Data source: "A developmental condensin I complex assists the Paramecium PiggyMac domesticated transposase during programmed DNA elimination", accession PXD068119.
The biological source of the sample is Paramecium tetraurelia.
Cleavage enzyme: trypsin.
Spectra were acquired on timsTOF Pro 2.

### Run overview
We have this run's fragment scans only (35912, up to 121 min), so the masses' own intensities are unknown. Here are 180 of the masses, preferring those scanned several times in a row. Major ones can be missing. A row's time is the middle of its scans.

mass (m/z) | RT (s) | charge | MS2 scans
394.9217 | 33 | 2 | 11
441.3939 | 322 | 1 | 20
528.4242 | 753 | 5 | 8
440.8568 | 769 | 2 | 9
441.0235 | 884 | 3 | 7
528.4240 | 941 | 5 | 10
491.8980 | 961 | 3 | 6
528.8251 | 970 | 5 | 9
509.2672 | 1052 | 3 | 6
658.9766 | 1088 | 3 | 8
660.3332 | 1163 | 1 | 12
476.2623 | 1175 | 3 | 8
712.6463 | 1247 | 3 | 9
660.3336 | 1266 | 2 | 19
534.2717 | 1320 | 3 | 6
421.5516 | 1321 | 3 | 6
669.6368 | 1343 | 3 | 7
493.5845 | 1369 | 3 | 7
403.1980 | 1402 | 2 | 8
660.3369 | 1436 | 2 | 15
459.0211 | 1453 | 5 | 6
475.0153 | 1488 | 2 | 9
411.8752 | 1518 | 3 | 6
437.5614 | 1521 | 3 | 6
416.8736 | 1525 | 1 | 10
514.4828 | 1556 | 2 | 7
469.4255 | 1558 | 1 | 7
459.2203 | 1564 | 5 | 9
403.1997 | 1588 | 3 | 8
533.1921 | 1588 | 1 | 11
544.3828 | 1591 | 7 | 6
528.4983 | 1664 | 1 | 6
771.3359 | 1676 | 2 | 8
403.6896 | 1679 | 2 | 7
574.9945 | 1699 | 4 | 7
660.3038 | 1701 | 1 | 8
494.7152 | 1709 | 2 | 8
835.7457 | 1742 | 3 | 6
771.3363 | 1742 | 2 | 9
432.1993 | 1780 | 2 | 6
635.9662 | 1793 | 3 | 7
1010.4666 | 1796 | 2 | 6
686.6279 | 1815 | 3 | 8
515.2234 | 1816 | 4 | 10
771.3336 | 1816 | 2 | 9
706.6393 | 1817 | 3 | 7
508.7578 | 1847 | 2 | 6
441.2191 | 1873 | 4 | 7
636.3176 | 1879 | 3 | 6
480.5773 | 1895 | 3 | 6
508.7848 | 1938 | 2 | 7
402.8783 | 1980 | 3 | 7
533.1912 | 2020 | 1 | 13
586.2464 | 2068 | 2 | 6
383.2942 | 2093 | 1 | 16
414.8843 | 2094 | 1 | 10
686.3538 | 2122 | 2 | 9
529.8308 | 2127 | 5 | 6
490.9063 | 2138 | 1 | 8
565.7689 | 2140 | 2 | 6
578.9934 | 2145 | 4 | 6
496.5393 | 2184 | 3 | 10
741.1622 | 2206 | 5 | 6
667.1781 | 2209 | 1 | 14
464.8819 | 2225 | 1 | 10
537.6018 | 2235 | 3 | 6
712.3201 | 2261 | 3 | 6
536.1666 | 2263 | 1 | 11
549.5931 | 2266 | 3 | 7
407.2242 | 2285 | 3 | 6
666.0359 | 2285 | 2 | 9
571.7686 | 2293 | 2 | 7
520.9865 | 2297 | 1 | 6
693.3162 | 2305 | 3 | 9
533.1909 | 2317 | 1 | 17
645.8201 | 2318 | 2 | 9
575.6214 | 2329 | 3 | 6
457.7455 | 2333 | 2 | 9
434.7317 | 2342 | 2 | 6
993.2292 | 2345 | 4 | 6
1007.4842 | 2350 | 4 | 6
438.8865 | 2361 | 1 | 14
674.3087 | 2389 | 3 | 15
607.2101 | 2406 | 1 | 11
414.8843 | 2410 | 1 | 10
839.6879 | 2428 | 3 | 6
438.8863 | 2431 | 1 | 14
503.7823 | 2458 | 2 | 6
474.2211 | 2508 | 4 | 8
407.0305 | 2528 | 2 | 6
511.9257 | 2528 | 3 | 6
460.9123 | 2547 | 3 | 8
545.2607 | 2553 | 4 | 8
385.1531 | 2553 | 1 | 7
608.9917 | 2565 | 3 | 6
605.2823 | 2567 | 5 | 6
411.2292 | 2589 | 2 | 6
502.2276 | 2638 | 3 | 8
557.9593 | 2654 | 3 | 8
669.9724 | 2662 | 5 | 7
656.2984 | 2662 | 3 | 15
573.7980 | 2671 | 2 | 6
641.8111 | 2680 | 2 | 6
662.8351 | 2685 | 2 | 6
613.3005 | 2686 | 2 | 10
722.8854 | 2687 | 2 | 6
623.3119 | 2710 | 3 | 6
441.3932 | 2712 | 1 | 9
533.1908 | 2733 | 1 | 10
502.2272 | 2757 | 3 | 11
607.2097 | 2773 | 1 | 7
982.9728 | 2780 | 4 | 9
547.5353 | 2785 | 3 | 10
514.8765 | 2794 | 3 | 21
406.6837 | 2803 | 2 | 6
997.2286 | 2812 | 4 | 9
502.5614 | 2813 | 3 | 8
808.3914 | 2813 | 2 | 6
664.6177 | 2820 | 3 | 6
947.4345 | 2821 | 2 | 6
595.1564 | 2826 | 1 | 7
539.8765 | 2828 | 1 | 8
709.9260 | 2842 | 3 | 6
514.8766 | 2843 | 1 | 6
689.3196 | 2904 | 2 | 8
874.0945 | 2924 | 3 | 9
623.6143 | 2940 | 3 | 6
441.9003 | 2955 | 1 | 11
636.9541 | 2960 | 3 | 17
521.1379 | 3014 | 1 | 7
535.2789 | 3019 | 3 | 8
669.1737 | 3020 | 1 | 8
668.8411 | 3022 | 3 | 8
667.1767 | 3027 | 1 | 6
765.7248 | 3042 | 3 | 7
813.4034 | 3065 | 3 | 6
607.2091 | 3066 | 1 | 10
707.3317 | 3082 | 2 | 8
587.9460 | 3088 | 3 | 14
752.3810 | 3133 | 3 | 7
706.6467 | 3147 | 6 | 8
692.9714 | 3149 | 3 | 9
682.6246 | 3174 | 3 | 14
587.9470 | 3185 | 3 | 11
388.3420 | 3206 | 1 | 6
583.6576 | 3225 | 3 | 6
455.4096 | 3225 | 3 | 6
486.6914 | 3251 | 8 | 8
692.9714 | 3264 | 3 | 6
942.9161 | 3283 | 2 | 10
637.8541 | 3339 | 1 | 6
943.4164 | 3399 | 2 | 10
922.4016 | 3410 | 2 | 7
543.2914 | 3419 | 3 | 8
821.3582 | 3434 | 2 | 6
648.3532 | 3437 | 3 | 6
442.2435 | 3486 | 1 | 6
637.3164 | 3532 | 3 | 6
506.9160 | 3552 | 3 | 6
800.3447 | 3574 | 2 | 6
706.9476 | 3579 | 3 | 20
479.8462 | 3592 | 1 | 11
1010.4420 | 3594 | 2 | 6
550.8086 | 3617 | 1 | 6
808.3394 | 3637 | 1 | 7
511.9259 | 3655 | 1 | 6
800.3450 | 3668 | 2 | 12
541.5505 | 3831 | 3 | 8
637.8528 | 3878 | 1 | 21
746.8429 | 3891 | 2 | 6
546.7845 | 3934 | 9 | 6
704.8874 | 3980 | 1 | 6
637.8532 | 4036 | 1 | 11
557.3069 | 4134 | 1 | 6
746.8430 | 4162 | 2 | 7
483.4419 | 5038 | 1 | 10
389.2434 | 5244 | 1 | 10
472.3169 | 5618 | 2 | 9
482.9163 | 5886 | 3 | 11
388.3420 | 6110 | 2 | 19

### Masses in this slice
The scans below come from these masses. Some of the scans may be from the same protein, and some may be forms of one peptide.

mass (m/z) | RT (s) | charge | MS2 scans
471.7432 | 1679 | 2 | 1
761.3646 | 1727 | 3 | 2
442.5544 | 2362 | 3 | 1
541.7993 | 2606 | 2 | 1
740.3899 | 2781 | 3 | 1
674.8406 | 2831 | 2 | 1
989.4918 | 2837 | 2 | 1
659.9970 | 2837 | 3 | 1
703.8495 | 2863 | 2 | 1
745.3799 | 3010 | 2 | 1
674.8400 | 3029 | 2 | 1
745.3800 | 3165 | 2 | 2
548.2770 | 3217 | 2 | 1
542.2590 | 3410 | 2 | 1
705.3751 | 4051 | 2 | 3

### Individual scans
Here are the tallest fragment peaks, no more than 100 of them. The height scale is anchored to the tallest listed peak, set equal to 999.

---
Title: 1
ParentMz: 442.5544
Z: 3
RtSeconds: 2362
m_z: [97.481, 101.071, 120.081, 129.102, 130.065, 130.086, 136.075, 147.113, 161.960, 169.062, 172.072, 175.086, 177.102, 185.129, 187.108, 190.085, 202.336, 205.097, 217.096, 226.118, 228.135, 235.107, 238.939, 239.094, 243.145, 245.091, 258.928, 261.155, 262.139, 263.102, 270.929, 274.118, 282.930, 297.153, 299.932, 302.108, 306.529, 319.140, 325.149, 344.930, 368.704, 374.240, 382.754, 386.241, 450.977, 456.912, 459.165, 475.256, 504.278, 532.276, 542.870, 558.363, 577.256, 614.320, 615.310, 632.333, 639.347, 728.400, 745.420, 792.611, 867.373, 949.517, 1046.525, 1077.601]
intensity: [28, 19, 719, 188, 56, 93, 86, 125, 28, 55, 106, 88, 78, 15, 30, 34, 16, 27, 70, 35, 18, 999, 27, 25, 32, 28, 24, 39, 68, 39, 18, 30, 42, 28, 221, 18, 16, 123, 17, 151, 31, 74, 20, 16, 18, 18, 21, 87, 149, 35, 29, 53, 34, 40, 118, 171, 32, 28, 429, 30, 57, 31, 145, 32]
Explained peaks:
y1 +K: 147.113
y2 +D: 262.139
y4 +NK: 504.278
y5 +Q: 632.333
y6 +L: 745.420
y8 +GF: 949.517
y8^2: 475.256
y9^2 +N: 532.276
b2 +DF: 263.102
y1-18: 129.102
y1-17: 130.086
y3-17^2: 187.108
y5-18: 614.320
y5-17: 615.310
y6-17: 728.400
b2-18: 245.091
a2: 235.107
internal NG: 172.072
internal GF-28: 177.102
internal GF: 205.097
internal NK: 243.145
internal FNG: 319.140
Q immonium: 101.071
F immonium: 120.081
ID: DFNGFLQNKDK [99%]
From: BDBT FKBP like N-terminal domain-containing protein (GSPATT00002579001, A0DQ62)

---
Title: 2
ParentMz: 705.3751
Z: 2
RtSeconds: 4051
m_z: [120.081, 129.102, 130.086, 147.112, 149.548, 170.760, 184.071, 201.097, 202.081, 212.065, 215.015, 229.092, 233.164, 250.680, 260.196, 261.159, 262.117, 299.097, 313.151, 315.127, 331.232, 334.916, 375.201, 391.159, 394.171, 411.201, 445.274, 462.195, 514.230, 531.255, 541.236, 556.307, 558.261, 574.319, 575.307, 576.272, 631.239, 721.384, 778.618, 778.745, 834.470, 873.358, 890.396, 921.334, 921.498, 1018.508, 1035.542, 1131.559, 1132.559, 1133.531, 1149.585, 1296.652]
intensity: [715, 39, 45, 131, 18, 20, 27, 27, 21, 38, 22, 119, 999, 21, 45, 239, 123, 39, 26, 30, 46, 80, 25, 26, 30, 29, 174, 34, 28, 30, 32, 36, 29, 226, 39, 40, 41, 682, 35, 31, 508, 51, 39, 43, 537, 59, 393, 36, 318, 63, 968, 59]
Explained peaks:
y1 +K: 147.112
y2 +I: 260.196
y3 +A: 331.232
y4 +N: 445.274
y5 +E: 574.319
y6 +F: 721.384
y7 +L: 834.470
y8 +S: 921.498
y9 +N: 1035.542
y10 +N: 1149.585
y11 +F: 1296.652
b2 +LF: 261.159
b3 +N: 375.201
b5 +NS: 576.272
y1-18: 129.102
y1-17: 130.086
y5-18: 556.307
y9-17: 1018.508
b5-18: 558.261
b10-17: 1133.531
a2: 233.164
internal NS-18: 184.071
internal NN-28: 201.097
internal NS: 202.081
internal NN: 229.092
internal FN: 262.117
internal ENA: 315.127
internal FEN: 391.159
internal FENA: 462.195
F immonium: 120.081
ID: LFNNSLFENAIK [99%]
From: BDBT FKBP like N-terminal domain-containing protein (GSPATT00002579001, A0DQ62)

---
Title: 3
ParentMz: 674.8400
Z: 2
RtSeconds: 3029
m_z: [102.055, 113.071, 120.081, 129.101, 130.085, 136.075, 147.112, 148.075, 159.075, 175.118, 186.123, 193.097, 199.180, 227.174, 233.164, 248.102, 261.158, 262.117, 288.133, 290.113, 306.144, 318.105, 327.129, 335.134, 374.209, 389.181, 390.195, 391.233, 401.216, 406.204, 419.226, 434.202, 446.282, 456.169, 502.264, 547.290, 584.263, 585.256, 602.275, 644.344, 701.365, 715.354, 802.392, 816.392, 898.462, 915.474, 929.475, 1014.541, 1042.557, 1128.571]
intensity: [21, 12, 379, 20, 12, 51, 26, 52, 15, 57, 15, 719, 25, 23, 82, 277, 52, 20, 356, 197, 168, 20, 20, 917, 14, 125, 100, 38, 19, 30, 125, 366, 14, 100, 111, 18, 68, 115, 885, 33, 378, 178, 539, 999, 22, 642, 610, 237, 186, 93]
Explained peaks:
y1 +K: 147.112
y3 +NE: 390.195
y5 +PD: 602.275
y6 +L: 715.354
y7 +S: 802.392
y8 +I: 915.474
y9 +V: 1014.541
b2 +(+57.02)-YN: 335.134
b3 +V: 434.202
b4 +I: 547.290
y1-18: 129.101
y1-17: 130.085
y5-18: 584.263
b2-17: 318.105
a1: 193.097
a3: 406.204
internal PDN: 327.129
internal PDNE: 456.169
E immonium: 102.055
Y immonium: 136.075
ID: (+57.02)-YNVISLPDNEK [75%]; none of these [25%]
From: BDBT FKBP like N-terminal domain-containing protein (GSPATT00002579001, A0DQ62), if the peptide is right

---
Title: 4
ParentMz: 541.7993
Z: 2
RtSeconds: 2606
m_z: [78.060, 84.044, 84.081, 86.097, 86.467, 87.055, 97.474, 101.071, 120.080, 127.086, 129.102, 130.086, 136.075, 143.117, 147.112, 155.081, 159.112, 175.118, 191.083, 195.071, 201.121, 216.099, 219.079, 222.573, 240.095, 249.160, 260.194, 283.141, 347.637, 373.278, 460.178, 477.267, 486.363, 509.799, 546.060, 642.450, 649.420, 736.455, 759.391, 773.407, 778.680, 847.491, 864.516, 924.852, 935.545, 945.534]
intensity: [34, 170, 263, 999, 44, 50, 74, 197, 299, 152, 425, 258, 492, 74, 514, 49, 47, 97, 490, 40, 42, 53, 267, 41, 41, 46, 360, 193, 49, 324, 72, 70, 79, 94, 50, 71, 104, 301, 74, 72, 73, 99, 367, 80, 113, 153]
Explained peaks:
y1 +K: 147.112
y2 +L: 260.194
y3 +L: 373.278
y4 +I: 486.363
y5 +Y: 649.420
y6 +S: 736.455
y7 +Q: 864.516
y8 +A: 935.545
b2 +M(+15.99)A: 219.079
y1-18: 129.102
y1-17: 130.086
y7-17: 847.491
b2-64: 155.081
b3-64: 283.141
a2: 191.083
parent-64^2: 509.799
internal SYIL: 477.267
Q-17 immonium: 84.044
K-17 immonium: 84.081
L/I immonium: 86.097
Q immonium: 101.071
Y immonium: 136.075
ID: M(+15.99)AQSYILLK [99%]
From: BDBT FKBP like N-terminal domain-containing protein (GSPATT00002579001, A0DQ62)

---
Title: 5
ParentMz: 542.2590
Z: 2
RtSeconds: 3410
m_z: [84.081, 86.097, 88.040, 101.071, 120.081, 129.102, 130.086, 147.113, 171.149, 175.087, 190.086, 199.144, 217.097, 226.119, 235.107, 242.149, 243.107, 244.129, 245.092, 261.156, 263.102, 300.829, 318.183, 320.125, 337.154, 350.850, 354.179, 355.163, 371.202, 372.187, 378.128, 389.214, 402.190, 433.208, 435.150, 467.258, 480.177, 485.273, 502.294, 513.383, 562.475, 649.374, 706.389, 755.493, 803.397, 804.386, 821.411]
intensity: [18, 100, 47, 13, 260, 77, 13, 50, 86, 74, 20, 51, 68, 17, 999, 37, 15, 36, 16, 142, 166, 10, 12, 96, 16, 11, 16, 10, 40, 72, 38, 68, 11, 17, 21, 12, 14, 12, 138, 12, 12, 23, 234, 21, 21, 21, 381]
Explained peaks:
y1 +K: 147.113
y2 +N: 261.156
y3 +Q: 389.214
y4 +L: 502.294
y5 +F: 649.374
y6 +G: 706.389
y7 +N(+0.98): 821.411
b2 +DF: 263.102
b3 +N(+0.98): 378.128
b4 +G: 435.150
y1-18: 129.102
y1-17: 130.086
y2-17: 244.129
y3-18: 371.202
y3-17: 372.187
y4-17: 485.273
y7-17: 804.386
b2-18: 245.092
a1: 88.040
a2: 235.107
internal LQ: 242.149
internal QN: 243.107
internal GFL: 318.183
internal FN(+0.98)G: 320.125
internal N(+0.98)GFL: 433.208
K-17 immonium: 84.081
L/I immonium: 86.097
Q immonium: 101.071
F immonium: 120.081
ID: DFN(+0.98)GFLQNK [99%]
From: BDBT FKBP like N-terminal domain-containing protein (GSPATT00002579001, A0DQ62)

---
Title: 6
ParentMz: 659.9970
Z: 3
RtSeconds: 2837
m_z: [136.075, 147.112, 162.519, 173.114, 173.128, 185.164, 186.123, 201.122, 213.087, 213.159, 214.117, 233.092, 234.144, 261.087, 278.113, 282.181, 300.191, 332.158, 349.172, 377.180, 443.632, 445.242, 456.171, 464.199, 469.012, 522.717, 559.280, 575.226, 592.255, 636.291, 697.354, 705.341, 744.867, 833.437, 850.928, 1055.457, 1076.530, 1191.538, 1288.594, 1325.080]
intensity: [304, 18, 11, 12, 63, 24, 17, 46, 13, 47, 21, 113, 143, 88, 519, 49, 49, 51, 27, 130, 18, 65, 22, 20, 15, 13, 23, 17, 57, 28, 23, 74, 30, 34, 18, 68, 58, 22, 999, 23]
Explained peaks:
y1 +K: 147.112
y2 +S: 234.144
y3 +D: 349.172
y4 +D: 464.199
y5 +Q: 592.255
y6 +I: 705.341
y7 +K: 833.437
y9 +NE: 1076.530
y10 +D: 1191.538
y11 +P: 1288.594
y13^2 +SL: 744.867
y15^2 +VI: 850.928
b2 +YN: 278.113
b3 +V: 377.180
y5-17: 575.226
y11-17^2: 636.291
b2-17: 261.087
b5-18: 559.280
internal IS-28: 173.128
internal VI-28: 185.164
internal NV-28: 186.123
internal IS: 201.122
internal PD: 213.087
internal VI: 213.159
internal NV: 214.117
internal VIS-18: 282.181
internal VIS: 300.191
internal PDNE: 456.171
internal PDNEKI: 697.354
Y immonium: 136.075
ID: YNVISLPDNEKIQDDSK [99%]
From: BDBT FKBP like N-terminal domain-containing protein (GSPATT00002579001, A0DQ62)

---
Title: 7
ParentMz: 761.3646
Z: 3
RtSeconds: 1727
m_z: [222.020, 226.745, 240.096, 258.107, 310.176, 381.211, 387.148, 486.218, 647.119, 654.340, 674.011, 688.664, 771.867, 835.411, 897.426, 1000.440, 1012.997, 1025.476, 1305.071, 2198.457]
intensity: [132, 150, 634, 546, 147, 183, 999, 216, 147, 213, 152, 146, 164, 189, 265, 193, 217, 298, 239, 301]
Explained peaks:
y2 +YK: 310.176
y3 +A: 381.211
y6 +TTA: 654.340
y9 +ENQ: 1025.476
y17^2: 1012.997
b2 +(+42.01)-SQ: 258.107
b3 +E: 387.148
b4 +V: 486.218
b8: 1000.440
b2-18: 240.096
ID: (+42.01)-SQEVQKEEEKENQTTAAYK [90%]
From: BDBT FKBP like N-terminal domain-containing protein (GSPATT00002579001, A0DQ62)

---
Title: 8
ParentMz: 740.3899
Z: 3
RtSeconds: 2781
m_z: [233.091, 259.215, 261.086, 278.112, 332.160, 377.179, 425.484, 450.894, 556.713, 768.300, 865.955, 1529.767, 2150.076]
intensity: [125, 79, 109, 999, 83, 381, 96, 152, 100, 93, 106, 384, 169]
Relative to scan 6, this peptide measures about 241.18 Da heavier. Recurring here: that scan's b2 and b3. Moved by the same mass: scan 6's y11 to 1529.767 (y13 here).
Explained peaks:
y13: 1529.767
b2 +YN: 278.112
b3 +V: 377.179
b2-17: 261.086
ID: YNVISLPDNEKIQDDSKLK [60%]; none of these [40%]
From: BDBT FKBP like N-terminal domain-containing protein (GSPATT00002579001, A0DQ62), if the peptide is right

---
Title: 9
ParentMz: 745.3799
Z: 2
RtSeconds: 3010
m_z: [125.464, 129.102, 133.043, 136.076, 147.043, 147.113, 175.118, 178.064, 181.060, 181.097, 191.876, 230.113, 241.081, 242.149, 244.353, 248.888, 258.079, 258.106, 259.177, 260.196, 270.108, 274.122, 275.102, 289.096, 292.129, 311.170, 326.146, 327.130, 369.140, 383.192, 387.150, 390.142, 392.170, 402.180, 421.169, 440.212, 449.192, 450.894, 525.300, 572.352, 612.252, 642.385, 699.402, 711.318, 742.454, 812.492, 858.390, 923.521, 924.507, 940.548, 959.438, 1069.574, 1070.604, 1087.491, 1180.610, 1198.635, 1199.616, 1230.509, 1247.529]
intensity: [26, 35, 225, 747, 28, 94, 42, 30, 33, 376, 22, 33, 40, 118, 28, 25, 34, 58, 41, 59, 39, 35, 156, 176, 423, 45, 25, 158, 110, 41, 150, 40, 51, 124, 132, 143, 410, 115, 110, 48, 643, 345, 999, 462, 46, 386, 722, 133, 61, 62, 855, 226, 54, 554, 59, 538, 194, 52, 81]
Explained peaks:
y1 +K: 147.113
y2 +L: 260.196
y5 +PD(+57.02)I: 642.385
y6 +G: 699.402
y7 +I: 812.492
y8 +Q: 940.548
y9 +E: 1069.574
y10 +E: 1198.635
b2 +YQ: 292.129
b3 +E: 421.169
y1-18: 129.102
y8-17: 923.521
y10-18: 1180.610
b2-18: 274.122
b2-17: 275.102
internal GPD(+57.02): 327.130
internal QEE-18: 369.140
internal PD(+57.02)I: 383.192
internal QEE: 387.150
internal IGPD(+57.02): 440.212
Y immonium: 136.076
ID: YQEEQIGPD(+57.02)ILK [70%]; none of these [30%]
From: BDBT FKBP like N-terminal domain-containing protein (GSPATT00002579001, A0DQ62), if the peptide is right

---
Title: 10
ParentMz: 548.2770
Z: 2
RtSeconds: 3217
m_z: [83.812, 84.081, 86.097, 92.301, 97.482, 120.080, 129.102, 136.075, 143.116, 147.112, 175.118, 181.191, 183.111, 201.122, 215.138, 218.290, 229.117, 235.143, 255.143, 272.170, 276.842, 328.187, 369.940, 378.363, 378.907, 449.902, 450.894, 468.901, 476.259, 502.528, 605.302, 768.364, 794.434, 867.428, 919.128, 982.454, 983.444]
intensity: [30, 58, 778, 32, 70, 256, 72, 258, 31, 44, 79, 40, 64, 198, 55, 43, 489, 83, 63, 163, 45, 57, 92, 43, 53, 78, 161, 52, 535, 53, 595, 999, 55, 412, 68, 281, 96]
Explained peaks:
y1 +R: 175.118
y2 +P: 272.170
y4 +GF: 476.259
y5 +E: 605.302
y6 +Y: 768.364
y7 +V: 867.428
y8 +D: 982.454
b2 +LD: 229.117
b3 +V: 328.187
y2-17: 255.143
a2: 201.122
L/I immonium: 86.097
F immonium: 120.080
Y immonium: 136.075
ID: LDVYEGFPR [99%]
From: Glutathione S-transferase (GSPATT00029837001, A0BKY9)

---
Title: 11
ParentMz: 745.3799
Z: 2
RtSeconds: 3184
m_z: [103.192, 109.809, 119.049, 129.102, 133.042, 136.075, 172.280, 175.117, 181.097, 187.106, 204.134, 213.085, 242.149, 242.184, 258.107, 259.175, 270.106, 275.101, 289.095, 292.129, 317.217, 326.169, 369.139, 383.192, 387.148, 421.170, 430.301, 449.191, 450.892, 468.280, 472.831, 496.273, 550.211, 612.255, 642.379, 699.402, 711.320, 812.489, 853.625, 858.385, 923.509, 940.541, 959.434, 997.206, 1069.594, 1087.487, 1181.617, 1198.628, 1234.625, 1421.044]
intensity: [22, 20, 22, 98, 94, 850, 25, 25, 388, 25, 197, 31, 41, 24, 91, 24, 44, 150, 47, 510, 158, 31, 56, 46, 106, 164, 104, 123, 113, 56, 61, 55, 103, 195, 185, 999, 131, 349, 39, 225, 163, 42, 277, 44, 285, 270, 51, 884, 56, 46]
Explained peaks: -
ID: no reliable match

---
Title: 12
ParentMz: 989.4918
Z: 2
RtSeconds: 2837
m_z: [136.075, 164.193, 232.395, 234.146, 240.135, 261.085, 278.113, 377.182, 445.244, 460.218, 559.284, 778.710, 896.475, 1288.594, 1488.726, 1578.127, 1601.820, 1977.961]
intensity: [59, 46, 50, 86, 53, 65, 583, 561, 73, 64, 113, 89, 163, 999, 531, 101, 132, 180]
Same neutral mass as scan 6, in a different charge state and at about the same time. The peaks in common include that scan's b2, b3, y2 and y11.
Explained peaks:
y2 +SK: 234.146
y11: 1288.594
y13 +SL: 1488.726
y14 +I: 1601.820
b2 +YN: 278.113
b3 +V: 377.182
b2-17: 261.085
b5-18: 559.284
Y immonium: 136.075
ID: YNVISLPDNEKIQDDSK [90%]
From: BDBT FKBP like N-terminal domain-containing protein (GSPATT00002579001, A0DQ62)

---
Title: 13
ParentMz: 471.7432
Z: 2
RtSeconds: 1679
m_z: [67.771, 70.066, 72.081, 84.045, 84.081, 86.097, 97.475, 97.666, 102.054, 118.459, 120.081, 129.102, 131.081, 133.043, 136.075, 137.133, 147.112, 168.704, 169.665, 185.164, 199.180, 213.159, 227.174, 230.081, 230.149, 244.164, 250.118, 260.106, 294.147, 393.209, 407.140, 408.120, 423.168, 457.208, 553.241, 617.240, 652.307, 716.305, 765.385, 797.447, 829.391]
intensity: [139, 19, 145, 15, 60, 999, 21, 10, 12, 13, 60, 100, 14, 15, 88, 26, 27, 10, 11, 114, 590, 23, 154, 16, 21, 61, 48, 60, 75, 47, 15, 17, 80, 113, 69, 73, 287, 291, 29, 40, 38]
Explained peaks:
y1 +K: 147.112
y2 +M(+15.99): 294.147
y3 +Y: 457.208
y4 +C(+57.02): 617.240
y5 +V: 716.305
y6 +I: 829.391
b2 +II: 227.174
y1-18: 129.102
y2-64: 230.149
y3-64: 393.209
y4-64: 553.241
y5-64: 652.307
a2: 199.180
internal IV-28: 185.164
internal IV: 213.159
internal VC(+57.02): 260.106
internal VC(+57.02)Y: 423.168
V immonium: 72.081
K-17 immonium: 84.081
L/I immonium: 86.097
C(cam) immonium: 133.043
Y immonium: 136.075
ID: IIVC(+57.02)YM(+15.99)K [99%]
From: BDBT FKBP like N-terminal domain-containing protein (GSPATT00002579001, A0DQ62)

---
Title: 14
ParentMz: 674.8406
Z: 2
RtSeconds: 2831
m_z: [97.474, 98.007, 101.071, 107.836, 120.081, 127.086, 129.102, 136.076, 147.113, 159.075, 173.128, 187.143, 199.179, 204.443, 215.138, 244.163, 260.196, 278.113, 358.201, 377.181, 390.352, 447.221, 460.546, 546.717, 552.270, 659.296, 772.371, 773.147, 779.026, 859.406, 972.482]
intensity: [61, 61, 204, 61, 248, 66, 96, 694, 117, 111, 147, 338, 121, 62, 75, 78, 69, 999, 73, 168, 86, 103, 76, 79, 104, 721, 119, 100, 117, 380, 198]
Compared with scan 12, this peptide measures about 629.30 Da lighter. Recurring here: that scan's b2 and b3. Shifted by that mass: that scan's y11 to 659.296 (y5 here), y13 to 859.406 (y7 here).
Explained peaks:
y1 +K: 147.113
y3 +NE(+57.02): 447.221
y5 +PD: 659.296
y6 +L: 772.371
y7 +S: 859.406
y8 +I: 972.482
b2 +YN: 278.113
b3 +V: 377.181
y1-18: 129.102
Y immonium: 136.076
ID: YNVISLPDNE(+57.02)K [65%]; YNVISLPD(+57.02)NEK [10%]; none of these [25%]
From: BDBT FKBP like N-terminal domain-containing protein (GSPATT00002579001, A0DQ62), if the peptide is right

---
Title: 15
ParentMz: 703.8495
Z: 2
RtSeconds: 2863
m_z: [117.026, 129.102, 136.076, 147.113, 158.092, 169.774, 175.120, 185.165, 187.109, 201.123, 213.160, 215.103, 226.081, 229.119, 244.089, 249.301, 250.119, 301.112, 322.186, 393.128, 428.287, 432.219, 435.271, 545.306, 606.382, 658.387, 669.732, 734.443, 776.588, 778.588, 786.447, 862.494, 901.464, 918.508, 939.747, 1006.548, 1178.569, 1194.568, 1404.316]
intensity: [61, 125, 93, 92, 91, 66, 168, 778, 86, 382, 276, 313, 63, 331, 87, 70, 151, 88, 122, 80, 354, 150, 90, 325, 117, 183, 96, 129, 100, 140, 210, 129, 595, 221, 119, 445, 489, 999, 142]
Explained peaks:
y1 +R: 175.120
y3 +QE: 432.219
y4 +L: 545.306
y5 +I: 658.387
y6 +Q: 786.447
y7 +D: 901.464
y9 +NY: 1178.569
b2 +VE: 229.119
y1-17: 158.092
a2: 201.123
Y immonium: 136.076
ID: VENYDQILQER [98%]
From: Glutathione S-transferase (GSPATT00029837001, A0BKY9)

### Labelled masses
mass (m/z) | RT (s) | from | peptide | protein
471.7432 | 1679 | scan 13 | IIVC(+57.02)YM(+15.99)K | BDBT FKBP like N-terminal domain-containing protein (A0DQ62)
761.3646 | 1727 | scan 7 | (+42.01)-SQEVQKEEEKENQTTAAYK | BDBT FKBP like N-terminal domain-containing protein (A0DQ62)
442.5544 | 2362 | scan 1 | DFNGFLQNKDK | BDBT FKBP like N-terminal domain-containing protein (A0DQ62)
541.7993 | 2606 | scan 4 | M(+15.99)AQSYILLK | BDBT FKBP like N-terminal domain-containing protein (A0DQ62)
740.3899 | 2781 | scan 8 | YNVISLPDNEKIQDDSKLK (uncertain) | BDBT FKBP like N-terminal domain-containing protein (A0DQ62), if the peptide is right
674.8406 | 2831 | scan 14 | YNVISLPDNE(+57.02)K (uncertain) | BDBT FKBP like N-terminal domain-containing protein (A0DQ62), if the peptide is right
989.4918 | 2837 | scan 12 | YNVISLPDNEKIQDDSK | BDBT FKBP like N-terminal domain-containing protein (A0DQ62)
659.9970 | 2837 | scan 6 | YNVISLPDNEKIQDDSK | BDBT FKBP like N-terminal domain-containing protein (A0DQ62)
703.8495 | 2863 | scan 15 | VENYDQILQER | Glutathione S-transferase (A0BKY9)
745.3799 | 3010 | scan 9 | YQEEQIGPD(+57.02)ILK (uncertain) | BDBT FKBP like N-terminal domain-containing protein (A0DQ62), if the peptide is right
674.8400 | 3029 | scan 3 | (+57.02)-YNVISLPDNEK (uncertain) | BDBT FKBP like N-terminal domain-containing protein (A0DQ62), if the peptide is right
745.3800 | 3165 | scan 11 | no label | -
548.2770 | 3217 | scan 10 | LDVYEGFPR | Glutathione S-transferase (A0BKY9)
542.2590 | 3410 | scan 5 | DFN(+0.98)GFLQNK | BDBT FKBP like N-terminal domain-containing protein (A0DQ62)
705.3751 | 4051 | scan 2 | LFNNSLFENAIK | BDBT FKBP like N-terminal domain-containing protein (A0DQ62)

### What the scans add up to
- Scans 1, 2, 4, 5, 6, 7, 12 and 13: 7 peptides of BDBT FKBP like N-terminal domain-containing protein (GSPATT00002579001, A0DQ62). These scans cover residues 2-20, 54-70, 79-89, 184-195, 232-240 and 269-275 of its 318 residues. Scans 3, 8, 9 and 14 may belong here too.
- Scans 10 and 15: 2 peptides of Glutathione S-transferase (GSPATT00029837001, A0BKY9). These scans cover residues 168-176 and 195-205 of its 216 residues.